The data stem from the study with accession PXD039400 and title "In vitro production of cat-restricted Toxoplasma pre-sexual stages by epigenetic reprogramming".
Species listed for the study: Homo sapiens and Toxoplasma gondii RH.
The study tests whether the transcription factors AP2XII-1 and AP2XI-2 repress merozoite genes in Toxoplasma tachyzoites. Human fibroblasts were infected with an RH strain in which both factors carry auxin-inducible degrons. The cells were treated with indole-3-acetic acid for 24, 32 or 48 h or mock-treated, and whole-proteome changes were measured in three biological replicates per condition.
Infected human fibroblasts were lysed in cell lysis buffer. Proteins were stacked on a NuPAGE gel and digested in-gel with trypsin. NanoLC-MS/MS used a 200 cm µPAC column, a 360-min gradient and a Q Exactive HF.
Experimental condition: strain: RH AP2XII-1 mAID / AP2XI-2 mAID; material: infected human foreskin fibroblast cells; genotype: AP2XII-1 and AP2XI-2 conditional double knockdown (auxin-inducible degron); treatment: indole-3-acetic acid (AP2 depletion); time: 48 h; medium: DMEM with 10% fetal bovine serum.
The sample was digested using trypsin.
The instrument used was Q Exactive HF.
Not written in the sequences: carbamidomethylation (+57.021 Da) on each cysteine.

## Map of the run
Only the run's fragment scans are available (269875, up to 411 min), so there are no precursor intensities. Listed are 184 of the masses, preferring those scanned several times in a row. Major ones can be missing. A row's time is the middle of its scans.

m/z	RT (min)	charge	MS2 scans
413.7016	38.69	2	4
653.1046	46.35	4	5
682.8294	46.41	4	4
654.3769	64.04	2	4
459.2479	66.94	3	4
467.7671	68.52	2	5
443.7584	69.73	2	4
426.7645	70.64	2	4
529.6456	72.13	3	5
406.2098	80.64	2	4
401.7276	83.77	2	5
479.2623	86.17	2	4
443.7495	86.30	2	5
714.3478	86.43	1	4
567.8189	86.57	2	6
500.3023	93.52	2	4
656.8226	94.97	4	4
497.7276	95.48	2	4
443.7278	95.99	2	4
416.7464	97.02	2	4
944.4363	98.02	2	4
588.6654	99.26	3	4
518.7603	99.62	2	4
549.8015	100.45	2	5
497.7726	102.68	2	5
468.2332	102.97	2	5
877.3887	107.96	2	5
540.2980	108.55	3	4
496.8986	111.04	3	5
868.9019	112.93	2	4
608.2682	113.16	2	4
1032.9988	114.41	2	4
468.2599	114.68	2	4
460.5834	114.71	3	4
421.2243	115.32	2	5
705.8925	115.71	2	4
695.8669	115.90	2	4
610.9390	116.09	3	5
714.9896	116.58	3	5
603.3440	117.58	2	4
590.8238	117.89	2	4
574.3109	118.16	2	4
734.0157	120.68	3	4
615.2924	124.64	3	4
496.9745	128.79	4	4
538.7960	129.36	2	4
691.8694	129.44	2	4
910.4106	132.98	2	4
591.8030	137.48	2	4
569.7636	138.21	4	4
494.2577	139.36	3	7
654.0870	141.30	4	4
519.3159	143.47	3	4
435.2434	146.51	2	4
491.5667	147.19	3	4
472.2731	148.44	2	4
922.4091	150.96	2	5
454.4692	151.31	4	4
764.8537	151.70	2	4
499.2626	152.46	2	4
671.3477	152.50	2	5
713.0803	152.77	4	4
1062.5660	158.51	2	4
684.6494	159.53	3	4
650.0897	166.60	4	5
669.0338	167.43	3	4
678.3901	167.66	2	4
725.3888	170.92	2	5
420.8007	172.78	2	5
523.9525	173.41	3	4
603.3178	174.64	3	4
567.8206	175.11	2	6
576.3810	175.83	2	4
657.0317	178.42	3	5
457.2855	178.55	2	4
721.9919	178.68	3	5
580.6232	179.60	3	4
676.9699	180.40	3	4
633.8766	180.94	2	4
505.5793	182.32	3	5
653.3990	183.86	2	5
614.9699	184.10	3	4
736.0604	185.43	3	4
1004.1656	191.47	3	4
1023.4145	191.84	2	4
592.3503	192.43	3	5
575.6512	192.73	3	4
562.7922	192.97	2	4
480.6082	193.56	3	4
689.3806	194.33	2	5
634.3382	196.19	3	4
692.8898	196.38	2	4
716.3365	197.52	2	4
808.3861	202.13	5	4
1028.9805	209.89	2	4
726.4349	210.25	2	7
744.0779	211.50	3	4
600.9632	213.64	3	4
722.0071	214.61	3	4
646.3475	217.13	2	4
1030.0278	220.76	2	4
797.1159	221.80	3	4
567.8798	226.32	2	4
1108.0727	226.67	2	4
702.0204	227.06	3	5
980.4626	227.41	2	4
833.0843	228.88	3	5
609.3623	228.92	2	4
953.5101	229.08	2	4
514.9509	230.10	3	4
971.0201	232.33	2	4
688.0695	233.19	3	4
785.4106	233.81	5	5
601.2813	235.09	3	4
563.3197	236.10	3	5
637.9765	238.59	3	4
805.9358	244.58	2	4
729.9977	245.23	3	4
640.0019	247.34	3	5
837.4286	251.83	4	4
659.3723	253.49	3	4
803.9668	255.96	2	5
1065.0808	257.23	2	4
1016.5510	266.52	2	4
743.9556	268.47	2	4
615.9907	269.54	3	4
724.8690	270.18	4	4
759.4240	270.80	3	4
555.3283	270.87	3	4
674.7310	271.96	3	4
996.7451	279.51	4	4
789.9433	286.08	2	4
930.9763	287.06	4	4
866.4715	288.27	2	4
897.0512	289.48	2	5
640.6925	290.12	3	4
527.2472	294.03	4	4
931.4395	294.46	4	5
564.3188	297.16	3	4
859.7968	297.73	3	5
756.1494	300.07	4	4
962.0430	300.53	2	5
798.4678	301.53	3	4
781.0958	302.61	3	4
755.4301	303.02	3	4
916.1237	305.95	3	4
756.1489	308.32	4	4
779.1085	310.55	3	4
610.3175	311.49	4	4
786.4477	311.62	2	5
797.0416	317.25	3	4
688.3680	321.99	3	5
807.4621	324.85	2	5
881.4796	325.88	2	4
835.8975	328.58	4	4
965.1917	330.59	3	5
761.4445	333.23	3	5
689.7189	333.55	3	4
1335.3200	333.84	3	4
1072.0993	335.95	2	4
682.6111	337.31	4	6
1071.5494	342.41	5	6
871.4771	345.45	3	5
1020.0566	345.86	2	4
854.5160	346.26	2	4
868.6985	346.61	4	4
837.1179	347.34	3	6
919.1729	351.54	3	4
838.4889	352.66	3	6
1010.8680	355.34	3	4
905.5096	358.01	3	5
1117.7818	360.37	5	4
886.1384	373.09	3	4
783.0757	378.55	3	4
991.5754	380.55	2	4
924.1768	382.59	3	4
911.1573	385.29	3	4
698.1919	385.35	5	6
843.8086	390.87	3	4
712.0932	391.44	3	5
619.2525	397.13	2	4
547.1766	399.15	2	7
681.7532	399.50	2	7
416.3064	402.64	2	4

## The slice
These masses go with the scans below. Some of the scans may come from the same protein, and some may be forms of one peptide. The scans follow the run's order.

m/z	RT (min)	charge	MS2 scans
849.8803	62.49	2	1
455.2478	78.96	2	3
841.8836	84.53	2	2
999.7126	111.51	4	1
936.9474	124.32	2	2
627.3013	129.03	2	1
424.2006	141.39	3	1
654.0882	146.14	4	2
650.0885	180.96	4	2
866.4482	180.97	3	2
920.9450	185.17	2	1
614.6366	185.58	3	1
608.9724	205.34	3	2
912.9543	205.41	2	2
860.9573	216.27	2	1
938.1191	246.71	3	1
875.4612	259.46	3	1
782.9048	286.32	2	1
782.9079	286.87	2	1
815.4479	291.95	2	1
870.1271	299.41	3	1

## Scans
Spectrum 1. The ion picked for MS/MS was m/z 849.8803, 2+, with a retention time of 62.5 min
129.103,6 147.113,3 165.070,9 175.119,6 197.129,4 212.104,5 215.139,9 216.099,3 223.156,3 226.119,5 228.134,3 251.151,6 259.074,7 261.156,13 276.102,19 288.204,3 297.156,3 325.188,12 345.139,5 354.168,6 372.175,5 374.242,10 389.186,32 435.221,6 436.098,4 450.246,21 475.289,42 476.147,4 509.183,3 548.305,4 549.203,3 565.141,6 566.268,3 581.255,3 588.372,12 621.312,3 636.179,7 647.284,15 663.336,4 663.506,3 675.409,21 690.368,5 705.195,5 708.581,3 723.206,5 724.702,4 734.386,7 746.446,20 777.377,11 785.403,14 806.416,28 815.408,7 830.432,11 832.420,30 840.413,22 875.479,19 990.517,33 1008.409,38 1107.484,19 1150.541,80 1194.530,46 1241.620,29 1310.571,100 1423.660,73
Ion assignments:
- y11, 1310.571
- y10, 1150.541
- y12, 1423.660
- y4, 475.289
- y9, 990.517
- b3, 389.186
- y6, 675.409
- y7, 746.446
- y8, 875.479
- b2, 276.102
- y11-NH3^2, 647.284
- y2, 261.156
- y5, 588.372
- b3-CH4SO, 325.188
- y3, 374.242
- int(IT), 215.139
- b2-NH3, 259.074
- y1-H2O, 129.103
- int(CCDE), 565.141
- b2-CH4SO, 212.104
- int(CCD), 436.098
- int(CDEA), 476.147
- int(IT-H2O), 197.129
- y1, 147.113
- int(LN), 228.134
Proposed sequence: M[Oxidation]QLCCDEASITLNK (confidence 0.99)
Source protein: Serine hydroxymethyltransferase (BN1205_063010, B9Q6U0, Toxoplasma gondii)

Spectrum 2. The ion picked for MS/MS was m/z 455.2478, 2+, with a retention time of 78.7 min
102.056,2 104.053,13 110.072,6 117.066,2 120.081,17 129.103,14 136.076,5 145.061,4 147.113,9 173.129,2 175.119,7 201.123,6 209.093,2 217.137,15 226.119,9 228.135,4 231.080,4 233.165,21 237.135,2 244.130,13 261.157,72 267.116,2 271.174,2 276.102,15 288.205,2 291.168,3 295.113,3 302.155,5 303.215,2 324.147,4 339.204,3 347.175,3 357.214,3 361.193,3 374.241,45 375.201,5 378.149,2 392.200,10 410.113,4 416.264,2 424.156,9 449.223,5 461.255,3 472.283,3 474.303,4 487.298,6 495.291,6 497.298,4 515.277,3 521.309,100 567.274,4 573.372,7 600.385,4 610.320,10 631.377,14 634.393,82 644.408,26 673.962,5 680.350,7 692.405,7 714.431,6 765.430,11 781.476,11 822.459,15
Ion assignments:
- y4, 521.309
- y5, 634.393
- y2, 261.157
- y3, 374.241
- immonium F, 120.081
- b3, 276.102
- y7, 822.459
- y1-H2O, 129.103
- immonium M, 104.053
- y2-NH3, 244.130
- y6, 765.430
- int(MIF), 392.200
- y1, 147.113
- int(FIN), 375.201
- int(GMIF), 449.223
- int(GMI), 302.155
- b2, 145.061
- int(IN), 228.135
- y3-NH3, 357.214
- a2, 117.066
Proposed sequence: SGMIFINK (confidence 0.99)
Source protein: Serine hydroxymethyltransferase (BN1205_063010, B9Q6U0, Toxoplasma gondii)

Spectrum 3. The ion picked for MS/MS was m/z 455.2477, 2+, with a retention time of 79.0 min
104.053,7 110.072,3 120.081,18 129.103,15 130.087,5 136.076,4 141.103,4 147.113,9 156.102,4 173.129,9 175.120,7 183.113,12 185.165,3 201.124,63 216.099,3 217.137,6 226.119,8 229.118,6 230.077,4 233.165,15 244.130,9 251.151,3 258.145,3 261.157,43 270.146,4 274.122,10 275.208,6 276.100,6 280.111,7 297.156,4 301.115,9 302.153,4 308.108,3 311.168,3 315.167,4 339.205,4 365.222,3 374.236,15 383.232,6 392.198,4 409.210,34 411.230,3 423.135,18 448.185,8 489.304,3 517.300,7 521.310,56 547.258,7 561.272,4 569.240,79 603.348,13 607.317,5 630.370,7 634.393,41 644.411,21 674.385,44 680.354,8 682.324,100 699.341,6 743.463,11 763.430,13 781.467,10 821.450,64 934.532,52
Same precursor as scan 2 and at about the same time. Recurring here: that scan's b3, y1, y2, y3, y4 and y5.
Ion assignments:
- y4, 521.310
- y2, 261.157
- y5, 634.393
- immonium F, 120.081
- y3, 374.236
- y1-H2O, 129.103
- y1, 147.113
- y2-NH3, 244.130
- immonium M, 104.053
- b3, 276.100
- y1-NH3, 130.087
- int(MIF), 392.198
- int(GMI), 302.153
Proposed sequence: SGMIFINK (confidence 0.99)
Source protein: Serine hydroxymethyltransferase (BN1205_063010, B9Q6U0, Toxoplasma gondii)

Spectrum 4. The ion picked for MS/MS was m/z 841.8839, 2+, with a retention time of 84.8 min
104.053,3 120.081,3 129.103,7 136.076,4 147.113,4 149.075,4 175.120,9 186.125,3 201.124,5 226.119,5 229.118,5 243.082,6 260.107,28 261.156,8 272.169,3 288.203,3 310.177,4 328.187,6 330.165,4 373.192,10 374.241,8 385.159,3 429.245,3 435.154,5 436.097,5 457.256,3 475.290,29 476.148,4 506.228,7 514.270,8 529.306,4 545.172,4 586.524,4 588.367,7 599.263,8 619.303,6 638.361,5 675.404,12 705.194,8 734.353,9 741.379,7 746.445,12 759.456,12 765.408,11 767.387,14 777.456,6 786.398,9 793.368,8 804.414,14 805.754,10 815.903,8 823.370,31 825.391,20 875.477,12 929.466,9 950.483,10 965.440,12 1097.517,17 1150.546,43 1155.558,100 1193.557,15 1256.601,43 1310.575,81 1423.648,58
Against scan 1, the neutral mass is about 15.99 Da lighter. Shared peaks include scan 1's y4, y5, y6, y7, y8, y10, y11 and y12. Shifted by that mass: that scan's b2 to 260.107, b3 to 373.192.
Ion assignments:
- y11, 1310.575
- y12, 1423.648
- y10, 1150.546
- y4, 475.290
- b2, 260.107
- y7, 746.445
- y6, 675.404
- y8, 875.477
- b3, 373.192
- y3, 374.241
- y2, 261.156
- y5, 588.367
- y1-H2O, 129.103
- b2-NH3, 243.082
- int(CCD), 436.097
- int(CDEA), 476.148
- y1, 147.113
- immonium M, 104.053
- y8-H2O^2, 429.245
Proposed sequence: MQLCCDEASITLNK (confidence 0.99)
Source protein: Serine hydroxymethyltransferase (BN1205_063010, B9Q6U0, Toxoplasma gondii)
Probable second peptide in the scan: LDVVTPESTASSTFTK, charge 2, m/z 841.93; its peaks: b2 229.118, b3 328.187, y7 741.379, y9 929.466, y11 1155.558, y12 1256.601

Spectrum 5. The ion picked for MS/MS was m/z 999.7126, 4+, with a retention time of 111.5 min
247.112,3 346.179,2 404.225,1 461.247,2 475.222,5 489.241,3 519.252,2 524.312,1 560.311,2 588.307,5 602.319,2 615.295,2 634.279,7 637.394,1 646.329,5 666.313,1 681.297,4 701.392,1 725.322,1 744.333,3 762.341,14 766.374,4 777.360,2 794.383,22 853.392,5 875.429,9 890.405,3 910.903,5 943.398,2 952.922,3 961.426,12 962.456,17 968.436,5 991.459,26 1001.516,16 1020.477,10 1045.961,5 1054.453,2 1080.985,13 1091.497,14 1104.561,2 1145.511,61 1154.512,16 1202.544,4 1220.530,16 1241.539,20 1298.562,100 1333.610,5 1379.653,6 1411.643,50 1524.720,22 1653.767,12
Ion assignments: no ion series assigned
Proposed sequence: unassigned
Several fragments fit a peptide of similar m/z: REEHEIPEPTETQEDTPAAEPSSTLEESLQDDTQR, charge 4, m/z 999.46; its peaks: y3 404.225, y4 519.252, y5 634.279, b5 681.297, y6 762.341, b6 794.383, y8 962.456, b8 1020.477, y9 1091.497

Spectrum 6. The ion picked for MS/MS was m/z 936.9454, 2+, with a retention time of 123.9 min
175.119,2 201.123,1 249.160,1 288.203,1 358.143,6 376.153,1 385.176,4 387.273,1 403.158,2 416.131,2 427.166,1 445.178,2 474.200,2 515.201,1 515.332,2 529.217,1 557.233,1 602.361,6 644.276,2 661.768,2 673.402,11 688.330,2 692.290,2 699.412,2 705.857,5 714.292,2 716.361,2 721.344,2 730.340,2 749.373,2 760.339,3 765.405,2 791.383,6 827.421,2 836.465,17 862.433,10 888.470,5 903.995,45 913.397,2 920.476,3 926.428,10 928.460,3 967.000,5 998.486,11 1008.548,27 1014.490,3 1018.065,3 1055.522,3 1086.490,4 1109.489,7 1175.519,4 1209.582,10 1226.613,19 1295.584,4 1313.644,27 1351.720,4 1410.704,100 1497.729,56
Ion assignments:
- y12, 1410.704
- y13, 1497.729
- y11, 1313.644
- y9, 1008.548
- y10, 1226.613
- y7, 836.465
- y6, 673.402
- y10-NH3, 1209.582
- b3-H2O, 358.143
- y5, 602.361
- y12^2, 705.857
- y8-NH3, 920.476
- y13^2, 749.373
- y1, 175.119
- int(PSW[Dioxidation]A), 474.200
- y4, 515.332
- b4-H2O, 445.178
- a2, 201.123
- b3, 376.153
- y2, 288.203
- y3, 387.273
Proposed sequence: EVM[Oxidation]SPSW[Dioxidation]ATYASQVIR (confidence 0.90)
Source protein: Serine hydroxymethyltransferase (BN1205_063010, B9Q6U0, Toxoplasma gondii)

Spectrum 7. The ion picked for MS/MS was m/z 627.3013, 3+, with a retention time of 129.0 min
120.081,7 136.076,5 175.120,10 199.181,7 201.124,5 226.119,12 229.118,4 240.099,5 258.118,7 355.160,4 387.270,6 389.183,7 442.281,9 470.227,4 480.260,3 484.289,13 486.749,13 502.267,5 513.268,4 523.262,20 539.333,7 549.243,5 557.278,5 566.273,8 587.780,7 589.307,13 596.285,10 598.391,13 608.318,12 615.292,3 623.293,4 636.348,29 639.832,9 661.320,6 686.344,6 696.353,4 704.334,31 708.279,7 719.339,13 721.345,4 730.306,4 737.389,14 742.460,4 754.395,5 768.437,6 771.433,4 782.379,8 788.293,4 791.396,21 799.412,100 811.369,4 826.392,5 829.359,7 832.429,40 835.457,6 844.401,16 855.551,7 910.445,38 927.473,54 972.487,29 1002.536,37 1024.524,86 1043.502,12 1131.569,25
Ion assignments: no ion series assigned
Proposed sequence: unidentified
Several fragments fit a peptide of similar m/z: EQIDIFEGIKDSQAQR, charge 3, m/z 626.32; its peaks: y1 175.120, y5 589.307, y6 704.334, y7 832.429, y9 1002.536, y10 1131.569

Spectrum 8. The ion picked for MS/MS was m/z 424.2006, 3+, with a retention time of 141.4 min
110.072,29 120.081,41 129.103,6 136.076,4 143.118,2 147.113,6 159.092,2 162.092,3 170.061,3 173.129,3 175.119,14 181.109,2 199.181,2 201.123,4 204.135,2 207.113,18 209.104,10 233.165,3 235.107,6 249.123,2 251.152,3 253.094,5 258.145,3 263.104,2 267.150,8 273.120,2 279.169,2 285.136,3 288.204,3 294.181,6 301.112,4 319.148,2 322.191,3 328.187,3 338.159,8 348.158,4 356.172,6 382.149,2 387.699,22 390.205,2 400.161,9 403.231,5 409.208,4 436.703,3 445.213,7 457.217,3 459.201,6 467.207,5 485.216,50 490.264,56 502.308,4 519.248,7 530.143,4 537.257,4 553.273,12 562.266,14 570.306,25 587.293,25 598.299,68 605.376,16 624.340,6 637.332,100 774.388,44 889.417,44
Ion assignments:
- y5, 637.332
- y4, 490.264
- y6, 774.388
- y7, 889.417
- immonium F, 120.081
- immonium H, 110.072
- y6^2, 387.699
- a2, 207.113
- y9^2, 562.266
- y1, 175.119
- int(FDH), 400.161
- y7^2, 445.213
- b2, 235.107
- int(DH), 253.094
- y3, 403.231
- int(SL), 201.123
- int(HF), 285.136
- y7-NH3^2, 436.703
- int(SL-CO), 173.129
- int(FD), 263.104
- y2-NH3, 273.120
Proposed sequence: FSFDHFSLDR (confidence 0.99)
Source protein: AGC kinase (BN1205_015230, V4ZMZ2, Toxoplasma gondii)

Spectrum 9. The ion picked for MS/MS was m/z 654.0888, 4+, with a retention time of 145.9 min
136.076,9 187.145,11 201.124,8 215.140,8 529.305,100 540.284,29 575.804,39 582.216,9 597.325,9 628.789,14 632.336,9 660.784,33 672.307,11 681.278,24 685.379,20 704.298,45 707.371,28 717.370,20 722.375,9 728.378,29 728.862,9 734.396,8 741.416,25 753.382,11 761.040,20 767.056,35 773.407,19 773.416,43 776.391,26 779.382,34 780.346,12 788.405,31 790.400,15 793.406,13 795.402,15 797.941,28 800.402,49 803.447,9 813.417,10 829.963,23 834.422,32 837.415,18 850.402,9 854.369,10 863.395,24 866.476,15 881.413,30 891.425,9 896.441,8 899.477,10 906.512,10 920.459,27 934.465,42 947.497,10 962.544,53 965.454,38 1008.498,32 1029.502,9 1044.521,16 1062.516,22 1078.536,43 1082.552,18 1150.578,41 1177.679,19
Ion assignments:
- y10^2, 529.305
- y22^3, 800.402
- y14^2, 773.416
- y20^3, 728.378
- y14-CH4SO^2, 741.416
- y15^2, 829.963
- a2, 187.145
- b2, 215.140
Proposed sequence: LTTDGTDNHLLLM[Oxidation]DLRPDGITGTK (confidence 0.90)
Source protein: Serine hydroxymethyltransferase (BN1205_063010, B9Q6U0, Toxoplasma gondii)

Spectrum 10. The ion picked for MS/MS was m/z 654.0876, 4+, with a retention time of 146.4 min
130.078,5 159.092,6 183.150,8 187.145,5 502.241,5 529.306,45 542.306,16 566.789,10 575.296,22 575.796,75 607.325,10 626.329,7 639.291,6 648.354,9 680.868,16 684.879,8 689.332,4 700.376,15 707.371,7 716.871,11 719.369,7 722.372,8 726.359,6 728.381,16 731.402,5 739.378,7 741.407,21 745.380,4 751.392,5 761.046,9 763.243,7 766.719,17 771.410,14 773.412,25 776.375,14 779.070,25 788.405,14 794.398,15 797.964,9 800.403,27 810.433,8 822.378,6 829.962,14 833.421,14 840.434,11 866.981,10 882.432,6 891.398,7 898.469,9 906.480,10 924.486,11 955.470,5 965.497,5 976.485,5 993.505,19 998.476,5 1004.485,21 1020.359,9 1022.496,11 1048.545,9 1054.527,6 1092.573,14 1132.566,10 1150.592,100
Same precursor as scan 9. Recurring here: that scan's y10^2, y14^2, y15^2, y20^3 and y22^3.
Ion assignments:
- y10^2, 529.306
- y22^3, 800.403
- y14^2, 773.412
- y21^4, 575.296
- y21^3, 766.719
- y20^3, 728.381
- y15^2, 829.962
- y8, 788.405
- y13^2, 716.871
- y15-CH4SO^2, 797.964
- y13-CH4SO^2, 684.879
- y19-H2O^2, 1054.527
- a2, 187.145
Proposed sequence: LTTDGTDNHLLLM[Oxidation]DLRPDGITGTK (confidence 0.90)
Source protein: Serine hydroxymethyltransferase (BN1205_063010, B9Q6U0, Toxoplasma gondii)

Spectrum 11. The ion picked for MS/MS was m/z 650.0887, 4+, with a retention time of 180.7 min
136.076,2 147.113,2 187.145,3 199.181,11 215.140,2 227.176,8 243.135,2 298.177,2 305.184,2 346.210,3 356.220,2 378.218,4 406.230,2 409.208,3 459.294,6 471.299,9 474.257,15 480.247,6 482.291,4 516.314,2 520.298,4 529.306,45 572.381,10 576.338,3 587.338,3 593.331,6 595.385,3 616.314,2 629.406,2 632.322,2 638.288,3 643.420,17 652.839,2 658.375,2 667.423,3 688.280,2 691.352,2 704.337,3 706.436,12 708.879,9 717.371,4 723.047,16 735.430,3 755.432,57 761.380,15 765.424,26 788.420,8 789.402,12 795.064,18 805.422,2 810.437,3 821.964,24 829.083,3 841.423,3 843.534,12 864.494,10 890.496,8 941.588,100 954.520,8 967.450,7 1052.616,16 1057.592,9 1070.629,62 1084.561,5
Against scan 10, this peptide measures about 16.00 Da lighter. Shared peaks include scan 10's y8 and y10^2. Moved by the same mass, divided by the ion's charge: that scan's y13^2 to 708.879, y14^2 to 765.424, y15^2 to 821.964, y20^3 to 723.047, y21^3 to 761.380.
Ion assignments:
- y10^2, 529.306
- y14^2, 765.424
- y15^2, 821.964
- y22^3, 795.064
- y20^3, 723.047
- y21^3, 761.380
- y13^2, 708.879
- int(LLLM), 471.299
- y10, 1057.592
- y8, 788.420
- y16^2, 890.496
- y10-H2O^2, 520.298
- y6, 576.338
- a2, 187.145
- b2, 215.140
- b3-H2O, 298.177
- y3, 305.184
- y1, 147.113
- y4, 406.230
Proposed sequence: LTTDGTDNHLLLMDLRPDGITGTK (confidence 0.99)
Source protein: Serine hydroxymethyltransferase (BN1205_063010, B9Q6U0, Toxoplasma gondii)

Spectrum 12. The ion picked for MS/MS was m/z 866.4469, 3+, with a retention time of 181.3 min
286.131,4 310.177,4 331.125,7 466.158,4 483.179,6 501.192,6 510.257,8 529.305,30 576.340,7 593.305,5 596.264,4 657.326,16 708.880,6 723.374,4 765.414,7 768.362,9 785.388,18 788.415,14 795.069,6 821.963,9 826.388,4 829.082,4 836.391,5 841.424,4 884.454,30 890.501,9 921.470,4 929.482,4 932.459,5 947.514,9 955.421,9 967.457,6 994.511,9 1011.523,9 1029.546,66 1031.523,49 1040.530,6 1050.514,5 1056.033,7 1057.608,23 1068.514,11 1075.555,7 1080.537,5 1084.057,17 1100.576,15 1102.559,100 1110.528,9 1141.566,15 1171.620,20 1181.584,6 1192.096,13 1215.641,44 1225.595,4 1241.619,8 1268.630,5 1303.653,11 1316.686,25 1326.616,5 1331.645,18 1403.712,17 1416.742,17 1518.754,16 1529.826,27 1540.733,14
Same neutral mass as scan 11, in a different charge state. The peaks in common include that scan's y8, y10, y10^2, y13^2, y14^2, y15^2, y16^2 and y22^3.
Ion assignments:
- y10^2, 529.305
- y14, 1529.826
- y10, 1057.608
- y13, 1416.742
- y20^2, 1084.057
- y21^2, 1141.566
- y8, 788.415
- b14, 1540.733
- y22^2, 1192.096
- b10, 1068.514
- y12, 1303.653
- y17^2, 947.514
- b9, 955.421
- y15^2, 821.963
- y16^2, 890.501
- y14^2, 765.414
- y20-NH3^2, 1075.555
- y6, 576.340
- b11, 1181.584
- y22^3, 795.069
- y13^2, 708.880
Proposed sequence: LTTDGTDNHLLLMDLRPDGITGTK (confidence 0.99)
Source protein: Serine hydroxymethyltransferase (BN1205_063010, B9Q6U0, Toxoplasma gondii)
Probable second peptide in the scan: TNDSTIAFVQFAEYK, charge 2, m/z 867.42; its peaks: y2 310.177, b3 331.125, y4 510.257, y5 657.326, y6 785.388, y7 884.454, y8 1031.523, y9 1102.559, y10 1215.641, y11 1316.686, y12 1403.712, y13 1518.754

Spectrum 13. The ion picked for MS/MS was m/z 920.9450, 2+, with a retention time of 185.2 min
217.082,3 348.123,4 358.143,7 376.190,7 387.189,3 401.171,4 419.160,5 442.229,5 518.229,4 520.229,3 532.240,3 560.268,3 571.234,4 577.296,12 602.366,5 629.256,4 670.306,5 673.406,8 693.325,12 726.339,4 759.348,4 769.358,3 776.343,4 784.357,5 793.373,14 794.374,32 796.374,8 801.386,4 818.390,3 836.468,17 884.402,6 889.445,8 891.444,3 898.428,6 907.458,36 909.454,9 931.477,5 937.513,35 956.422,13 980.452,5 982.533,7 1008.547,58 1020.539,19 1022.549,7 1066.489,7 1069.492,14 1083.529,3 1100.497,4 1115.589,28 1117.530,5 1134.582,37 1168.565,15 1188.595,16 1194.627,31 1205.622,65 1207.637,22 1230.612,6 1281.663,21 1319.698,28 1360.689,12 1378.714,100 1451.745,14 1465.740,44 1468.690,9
Compared with scan 6, the neutral mass is about 32.00 Da lighter. The peaks in common include that scan's y5, y6, y7 and y9. Shifted by that mass: scan 6's y10 to 1194.627, y11 to 1281.663, y12 to 1378.714, y13 to 1465.740.
Ion assignments:
- y12, 1378.714
- y9, 1008.547
- y13, 1465.740
- y8, 937.513
- y10, 1194.627
- y11, 1281.663
- y7, 836.468
- y12-H2O, 1360.689
- y6, 673.406
- b3-H2O, 358.143
- y5, 602.366
- int(M[Oxidation]SPS), 419.160
- b6-H2O, 629.256
- b7-CH4SO, 769.358
Proposed sequence: EVM[Oxidation]SPSWATYASQVIR (confidence 0.90)
Source protein: Serine hydroxymethyltransferase (BN1205_063010, B9Q6U0, Toxoplasma gondii)

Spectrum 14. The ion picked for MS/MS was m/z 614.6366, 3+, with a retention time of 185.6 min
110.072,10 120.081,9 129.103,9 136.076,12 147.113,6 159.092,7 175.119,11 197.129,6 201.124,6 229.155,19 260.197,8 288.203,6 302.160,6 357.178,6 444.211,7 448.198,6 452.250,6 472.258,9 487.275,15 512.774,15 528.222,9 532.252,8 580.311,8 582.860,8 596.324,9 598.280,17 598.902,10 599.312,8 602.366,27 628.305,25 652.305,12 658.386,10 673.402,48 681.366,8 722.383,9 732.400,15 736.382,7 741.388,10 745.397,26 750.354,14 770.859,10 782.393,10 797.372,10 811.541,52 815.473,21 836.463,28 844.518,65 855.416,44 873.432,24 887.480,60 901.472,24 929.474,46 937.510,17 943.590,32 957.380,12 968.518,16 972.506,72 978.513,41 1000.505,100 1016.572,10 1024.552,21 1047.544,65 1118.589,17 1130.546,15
Ion assignments:
- y6, 673.402
- y7, 836.463
- y5, 602.366
- y8, 937.510
- immonium Y, 136.076
- y1, 175.119
- immonium W, 159.092
- y2, 288.203
- a2, 201.124
Proposed sequence: EVM[Oxidation]SPSWATYASQVIR via the M+1 peak (confidence 0.80) or EVMSPSW[Oxidation]ATYASQVIR via the M+1 peak (confidence 0.05) or something else (confidence 0.15)
These differ only in where the modification sits.
Source protein: Serine hydroxymethyltransferase (BN1205_063010, B9Q6U0, Toxoplasma gondii)

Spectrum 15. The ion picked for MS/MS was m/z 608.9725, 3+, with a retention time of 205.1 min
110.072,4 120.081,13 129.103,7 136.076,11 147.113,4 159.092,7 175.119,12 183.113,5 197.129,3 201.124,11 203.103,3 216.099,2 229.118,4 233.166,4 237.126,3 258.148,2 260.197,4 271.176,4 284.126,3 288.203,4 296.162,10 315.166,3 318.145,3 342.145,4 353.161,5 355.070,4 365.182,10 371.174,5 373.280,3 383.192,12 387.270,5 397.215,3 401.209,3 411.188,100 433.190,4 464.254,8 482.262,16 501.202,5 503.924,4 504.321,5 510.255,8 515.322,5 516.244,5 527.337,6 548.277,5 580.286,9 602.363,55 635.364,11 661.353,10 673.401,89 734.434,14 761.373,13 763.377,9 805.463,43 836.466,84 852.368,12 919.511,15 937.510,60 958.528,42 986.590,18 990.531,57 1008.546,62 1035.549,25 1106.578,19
Relative to scan 13, this peptide measures about 15.98 Da lighter. Recurring here: that scan's y5, y6, y7, y8 and y9.
Ion assignments:
- y6, 673.401
- y7, 836.466
- y9, 1008.546
- y8, 937.510
- y9-H2O, 990.531
- y5, 602.363
- y8-H2O, 919.511
- y1, 175.119
- a2, 201.124
- immonium Y, 136.076
- immonium W, 159.092
- y3, 387.270
- int(PSW-H2O), 353.161
- int(PSW), 371.174
- y2, 288.203
- b3-H2O, 342.145
- y2-NH3, 271.176
- b2, 229.118
- int(SQV), 315.166
- int(SQ), 216.099
Proposed sequence: EVMSPSWATYASQVIR (confidence 0.99)
Source protein: Serine hydroxymethyltransferase (BN1205_063010, B9Q6U0, Toxoplasma gondii)

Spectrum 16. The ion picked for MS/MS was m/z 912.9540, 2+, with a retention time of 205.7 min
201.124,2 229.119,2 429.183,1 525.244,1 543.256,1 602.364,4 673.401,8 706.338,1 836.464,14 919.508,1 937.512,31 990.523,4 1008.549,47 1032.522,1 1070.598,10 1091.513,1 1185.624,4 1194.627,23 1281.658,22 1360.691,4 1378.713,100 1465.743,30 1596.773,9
The same neutral mass as scan 15, at another charge. Shared peaks include that scan's b2, y5, y6, y7, y8 and y9.
Ion assignments:
- y12, 1378.713
- y9, 1008.549
- y8, 937.512
- y13, 1465.743
- y10, 1194.627
- y11, 1281.658
- y7, 836.464
- y14, 1596.773
- y6, 673.401
- y5, 602.364
- b2, 229.119
- a2, 201.124
- b4-H2O, 429.183
- y8-H2O, 919.508
- int(PSWAT), 543.256
Proposed sequence: EVMSPSWATYASQVIR (confidence 0.99)
Source protein: Serine hydroxymethyltransferase (BN1205_063010, B9Q6U0, Toxoplasma gondii)

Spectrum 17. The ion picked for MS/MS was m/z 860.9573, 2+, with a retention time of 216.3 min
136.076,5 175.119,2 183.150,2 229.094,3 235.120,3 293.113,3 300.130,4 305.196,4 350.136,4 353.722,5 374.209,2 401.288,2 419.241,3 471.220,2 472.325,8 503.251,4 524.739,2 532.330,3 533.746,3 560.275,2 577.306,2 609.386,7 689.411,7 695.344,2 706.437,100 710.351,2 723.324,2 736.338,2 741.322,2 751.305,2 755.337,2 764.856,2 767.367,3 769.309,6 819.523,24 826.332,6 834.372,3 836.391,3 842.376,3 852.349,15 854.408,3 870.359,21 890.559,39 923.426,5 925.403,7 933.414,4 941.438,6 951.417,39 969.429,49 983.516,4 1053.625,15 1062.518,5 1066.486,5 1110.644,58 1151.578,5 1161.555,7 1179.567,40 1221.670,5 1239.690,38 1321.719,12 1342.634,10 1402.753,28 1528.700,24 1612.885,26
Ion assignments:
- y7, 819.523
- y4, 472.325
- y5, 609.386
- y3, 401.288
- y1, 175.119
Proposed sequence: SDGTNSGVSPPLHALLR (confidence 0.25) or SDGTNSGVSPLPHALLR (confidence 0.05) or something else (confidence 0.70)
These differ by one swap of neighbours.
Source protein: Uncharacterized protein (TGVEG_364970, V4Z527, Toxoplasma gondii), if the peptide is right

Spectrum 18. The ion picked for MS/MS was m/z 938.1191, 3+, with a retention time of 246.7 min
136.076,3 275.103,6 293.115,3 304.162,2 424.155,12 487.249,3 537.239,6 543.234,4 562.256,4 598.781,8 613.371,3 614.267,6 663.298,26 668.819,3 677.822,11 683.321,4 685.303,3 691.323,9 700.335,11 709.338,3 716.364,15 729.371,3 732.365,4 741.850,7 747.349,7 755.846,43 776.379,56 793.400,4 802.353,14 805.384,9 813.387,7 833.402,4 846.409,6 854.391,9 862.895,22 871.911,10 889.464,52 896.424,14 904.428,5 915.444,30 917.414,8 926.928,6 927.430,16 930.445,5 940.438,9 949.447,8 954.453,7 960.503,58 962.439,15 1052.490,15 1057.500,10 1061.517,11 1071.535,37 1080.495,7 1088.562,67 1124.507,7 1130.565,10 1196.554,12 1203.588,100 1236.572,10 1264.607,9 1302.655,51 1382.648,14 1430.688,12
Ion assignments:
- y10, 1203.588
- y9, 1088.562
- y8, 960.503
- y6, 776.379
- y7, 889.464
- y11, 1302.655
- b12^2, 755.846
- y9-NH3, 1071.535
- b7, 915.444
- y5, 663.298
- b14^2, 862.895
- b8, 1052.490
- b16^2, 962.439
- b11, 1382.648
- b6, 802.353
- b3, 424.155
- b10, 1196.554
- b13^2, 805.384
- b14-NH3^2, 854.391
- b10^2, 598.781
- y16^2, 949.447
- b15^2, 926.928
- b4, 537.239
- b2-H2O, 275.103
- immonium Y, 136.076
- b2, 293.115
- y2, 304.162
Proposed sequence: [Acetyl]-SYMLQHLHSGWQVDQAILTEEER (confidence 0.99)
Source protein: Putative splicing factor DIM1 (BN1205_017350, B9PHQ1, Toxoplasma gondii)

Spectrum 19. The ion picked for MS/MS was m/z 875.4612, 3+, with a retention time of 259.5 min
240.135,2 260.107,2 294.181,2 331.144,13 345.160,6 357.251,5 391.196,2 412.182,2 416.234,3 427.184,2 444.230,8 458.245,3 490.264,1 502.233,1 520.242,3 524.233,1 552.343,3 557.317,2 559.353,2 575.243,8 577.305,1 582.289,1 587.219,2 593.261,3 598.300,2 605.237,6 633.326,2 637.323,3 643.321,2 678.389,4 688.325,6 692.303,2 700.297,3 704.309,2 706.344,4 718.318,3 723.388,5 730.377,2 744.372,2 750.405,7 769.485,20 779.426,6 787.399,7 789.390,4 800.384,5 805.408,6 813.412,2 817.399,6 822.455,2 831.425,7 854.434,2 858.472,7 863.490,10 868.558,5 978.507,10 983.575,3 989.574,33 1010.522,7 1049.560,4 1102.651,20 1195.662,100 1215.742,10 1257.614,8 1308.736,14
Ion assignments:
- y21-H2O^2, 1195.662
- y9, 989.574
- y10, 1102.651
- y11, 1215.742
- b5-H2O, 575.243
- b7-H2O, 787.399
- y8-H2O, 858.472
- b7, 805.408
- y7, 779.426
- b6-H2O, 688.325
- y3, 357.251
- y6, 678.389
- b6, 706.344
- int(PTSFS), 520.242
- b5, 593.261
- b4-H2O, 412.182
Proposed sequence: ESVNYLVSQQNM[Oxidation]LLIPTSFSPLK (confidence 0.90)
Source protein: Protein NipSnap homolog 3A (NIPSNAP3A, Q9UFN0, Homo sapiens)

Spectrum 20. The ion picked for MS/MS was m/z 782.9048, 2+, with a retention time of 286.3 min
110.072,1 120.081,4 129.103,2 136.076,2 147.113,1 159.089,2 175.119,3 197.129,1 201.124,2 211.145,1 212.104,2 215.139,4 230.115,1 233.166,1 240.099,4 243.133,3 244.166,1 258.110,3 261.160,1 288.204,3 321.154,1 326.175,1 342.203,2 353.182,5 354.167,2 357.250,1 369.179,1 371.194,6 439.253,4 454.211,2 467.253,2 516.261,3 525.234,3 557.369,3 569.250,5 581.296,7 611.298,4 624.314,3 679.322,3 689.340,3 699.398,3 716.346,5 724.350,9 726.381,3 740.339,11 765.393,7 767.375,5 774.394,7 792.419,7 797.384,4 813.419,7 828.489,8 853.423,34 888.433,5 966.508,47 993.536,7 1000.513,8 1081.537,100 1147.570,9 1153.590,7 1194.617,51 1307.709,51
Ion assignments:
- y8, 1081.537
- y10, 1307.709
- y9, 1194.617
- y7, 966.508
- y6, 853.423
- y5, 740.339
- b5-H2O, 581.296
- p-NH3^2, 774.394
- b3, 371.194
- b3-H2O, 353.182
- y4, 611.298
- int(EL-CO), 215.139
- b2-H2O, 240.099
- b2, 258.110
- int(EL), 243.133
- y1, 175.119
- int(LID), 342.203
- immonium Y, 136.076
- b4-NH3, 467.253
- b3-NH3, 354.167
- a2, 230.115
- y2-NH3, 321.154
Proposed sequence: QELIDIIECIYR (confidence 0.99)
Source protein: Putative splicing factor DIM1 (BN1205_017350, B9PHQ1, Toxoplasma gondii)

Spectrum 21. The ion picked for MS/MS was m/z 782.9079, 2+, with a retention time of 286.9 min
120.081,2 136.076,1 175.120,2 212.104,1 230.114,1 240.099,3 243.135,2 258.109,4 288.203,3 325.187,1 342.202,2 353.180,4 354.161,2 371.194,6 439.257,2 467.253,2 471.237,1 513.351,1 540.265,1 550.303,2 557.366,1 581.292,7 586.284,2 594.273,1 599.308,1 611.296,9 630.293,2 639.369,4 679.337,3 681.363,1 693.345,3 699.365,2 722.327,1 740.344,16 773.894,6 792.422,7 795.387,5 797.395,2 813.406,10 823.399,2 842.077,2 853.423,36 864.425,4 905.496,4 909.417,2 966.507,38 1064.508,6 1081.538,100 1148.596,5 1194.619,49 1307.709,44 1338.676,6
Same precursor as scan 20. Shared peaks include that scan's y1, y4, y5, y6, y7, y8, y9 and y10.
Ion assignments:
- y8, 1081.538
- y9, 1194.619
- y10, 1307.709
- y7, 966.507
- y6, 853.423
- y5, 740.344
- y4, 611.296
- b5-H2O, 581.292
- y8-NH3, 1064.508
- p-H2O^2, 773.894
- b3, 371.194
- b3-H2O, 353.180
- b2, 258.109
- b2-H2O, 240.099
- int(LID), 342.202
- b3-NH3, 354.161
- y1, 175.120
- int(EL), 243.135
- b4-NH3, 467.253
- y5-H2O, 722.327
- a2, 230.114
- y4-NH3, 594.273
- immonium Y, 136.076
- b5, 599.308
Proposed sequence: QELIDIIECIYR (confidence 0.99)
Source protein: Putative splicing factor DIM1 (BN1205_017350, B9PHQ1, Toxoplasma gondii)

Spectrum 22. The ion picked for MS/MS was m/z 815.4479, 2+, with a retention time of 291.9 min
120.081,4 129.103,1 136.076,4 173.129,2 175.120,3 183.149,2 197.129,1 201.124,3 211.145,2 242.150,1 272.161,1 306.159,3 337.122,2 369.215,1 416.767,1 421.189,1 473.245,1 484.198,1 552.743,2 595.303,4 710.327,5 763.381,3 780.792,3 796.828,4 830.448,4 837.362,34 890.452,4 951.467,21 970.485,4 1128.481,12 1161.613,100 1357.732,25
Ion assignments:
- y9, 1161.613
- y11, 1357.732
- y7, 951.467
- y5, 710.327
- y4, 595.303
- immonium F, 120.081
- y1, 175.120
- b2, 201.124
- a2, 173.129
- int(PL), 211.145
- int(PL-CO), 183.149
- b3, 272.161
- int(LCF), 421.189
- int(LQ), 242.150
- int(PV), 197.129
- b4, 369.215
Proposed sequence: SLAPVPLLQDLCFR via the M+1 peak (confidence 0.99)
Source protein: AGC kinase (BN1205_015230, V4ZMZ2, Toxoplasma gondii)

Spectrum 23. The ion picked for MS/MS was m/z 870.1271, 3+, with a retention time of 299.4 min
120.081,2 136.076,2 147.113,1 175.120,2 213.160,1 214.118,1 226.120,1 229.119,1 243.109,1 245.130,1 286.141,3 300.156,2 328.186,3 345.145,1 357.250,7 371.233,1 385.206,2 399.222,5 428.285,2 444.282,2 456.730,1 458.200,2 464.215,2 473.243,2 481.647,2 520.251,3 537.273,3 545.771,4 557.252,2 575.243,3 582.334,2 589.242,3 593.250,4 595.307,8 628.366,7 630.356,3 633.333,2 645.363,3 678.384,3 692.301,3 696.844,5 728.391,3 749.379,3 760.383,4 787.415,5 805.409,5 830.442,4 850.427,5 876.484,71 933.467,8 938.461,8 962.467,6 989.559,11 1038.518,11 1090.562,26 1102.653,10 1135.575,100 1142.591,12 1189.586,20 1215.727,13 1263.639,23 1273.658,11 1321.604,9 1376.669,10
Compared with scan 19, this peptide measures about 16.00 Da lighter. Shared peaks include that scan's b7, y3, y6, y9, y10 and y11.
Ion assignments:
- y8, 876.484
- y11, 1215.727
- y9, 989.559
- y10, 1102.653
- y3, 357.250
- b7, 805.409
- b5-H2O, 575.243
- y6, 678.384
- int(PTS), 286.141
- y4, 444.282
- int(SQQN), 458.200
- int(SVNY), 464.215
- immonium F, 120.081
- immonium Y, 136.076
- y1, 147.113
Proposed sequence: ESVNYLVSQQNMLLIPTSFSPLK (confidence 0.90)
Source protein: Protein NipSnap homolog 3A (NIPSNAP3A, Q9UFN0, Homo sapiens)
Probable second peptide in the scan: VLDAVPPSTHPMTQLVMAAAALQPTSELAQAYR, charge 4, m/z 870.20; its peaks: y1 175.120, b2 213.160, b3 328.186, b4 399.222, y9 1038.518, y10 1135.575, y11 1263.639

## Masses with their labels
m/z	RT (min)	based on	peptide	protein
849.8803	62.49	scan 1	M[Oxidation]QLCCDEASITLNK	Serine hydroxymethyltransferase (B9Q6U0)
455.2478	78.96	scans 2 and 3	SGMIFINK	Serine hydroxymethyltransferase (B9Q6U0)
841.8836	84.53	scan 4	MQLCCDEASITLNK	Serine hydroxymethyltransferase (B9Q6U0)
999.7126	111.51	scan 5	unassigned	-
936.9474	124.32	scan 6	EVM[Oxidation]SPSW[Dioxidation]ATYASQVIR	Serine hydroxymethyltransferase (B9Q6U0)
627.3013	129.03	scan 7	unassigned	-
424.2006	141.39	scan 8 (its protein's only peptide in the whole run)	FSFDHFSLDR	AGC kinase (V4ZMZ2) (rests on one peptide)
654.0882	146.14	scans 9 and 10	LTTDGTDNHLLLM[Oxidation]DLRPDGITGTK	Serine hydroxymethyltransferase (B9Q6U0)
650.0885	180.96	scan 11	LTTDGTDNHLLLMDLRPDGITGTK	Serine hydroxymethyltransferase (B9Q6U0)
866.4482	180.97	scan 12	LTTDGTDNHLLLMDLRPDGITGTK	Serine hydroxymethyltransferase (B9Q6U0)
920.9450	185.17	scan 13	EVM[Oxidation]SPSWATYASQVIR	Serine hydroxymethyltransferase (B9Q6U0)
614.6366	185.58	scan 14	EVM[Oxidation]SPSWATYASQVIR via the M+1 peak (site uncertain)	Serine hydroxymethyltransferase (B9Q6U0)
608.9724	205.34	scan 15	EVMSPSWATYASQVIR	Serine hydroxymethyltransferase (B9Q6U0)
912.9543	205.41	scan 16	EVMSPSWATYASQVIR	Serine hydroxymethyltransferase (B9Q6U0)
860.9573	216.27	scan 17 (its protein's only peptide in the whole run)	SDGTNSGVSPPLHALLR (only a guess)	Uncharacterized protein (V4Z527), if the peptide is right (rests on one peptide)
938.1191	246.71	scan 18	[Acetyl]-SYMLQHLHSGWQVDQAILTEEER	Putative splicing factor DIM1 (B9PHQ1)
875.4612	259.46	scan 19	ESVNYLVSQQNM[Oxidation]LLIPTSFSPLK	NIPSNAP3A
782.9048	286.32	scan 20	QELIDIIECIYR	Putative splicing factor DIM1 (B9PHQ1)
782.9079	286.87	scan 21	QELIDIIECIYR	Putative splicing factor DIM1 (B9PHQ1)
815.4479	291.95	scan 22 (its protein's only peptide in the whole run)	SLAPVPLLQDLCFR via the M+1 peak	AGC kinase (V4ZMZ2) (rests on one peptide)
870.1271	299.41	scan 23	ESVNYLVSQQNMLLIPTSFSPLK	NIPSNAP3A

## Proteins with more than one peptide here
- Scans 1, 2, 3, 4, 6, 9, 10, 11, 12, 13, 14, 15 and 16: 4 peptides of Serine hydroxymethyltransferase (BN1205_063010, B9Q6U0, Toxoplasma gondii). These scans cover residues 392-399, 435-450 and 466-503 of its 595 residues.
- Scans 8 and 22: 2 peptides of AGC kinase (BN1205_015230, V4ZMZ2, Toxoplasma gondii). These scans cover residues 31-40 and 335-348 of its 515 residues.
- Scans 18, 20 and 21: 2 peptides of Putative splicing factor DIM1 (BN1205_017350, B9PHQ1, Toxoplasma gondii). These scans cover residues 2-24 and 110-121 of its 142 residues.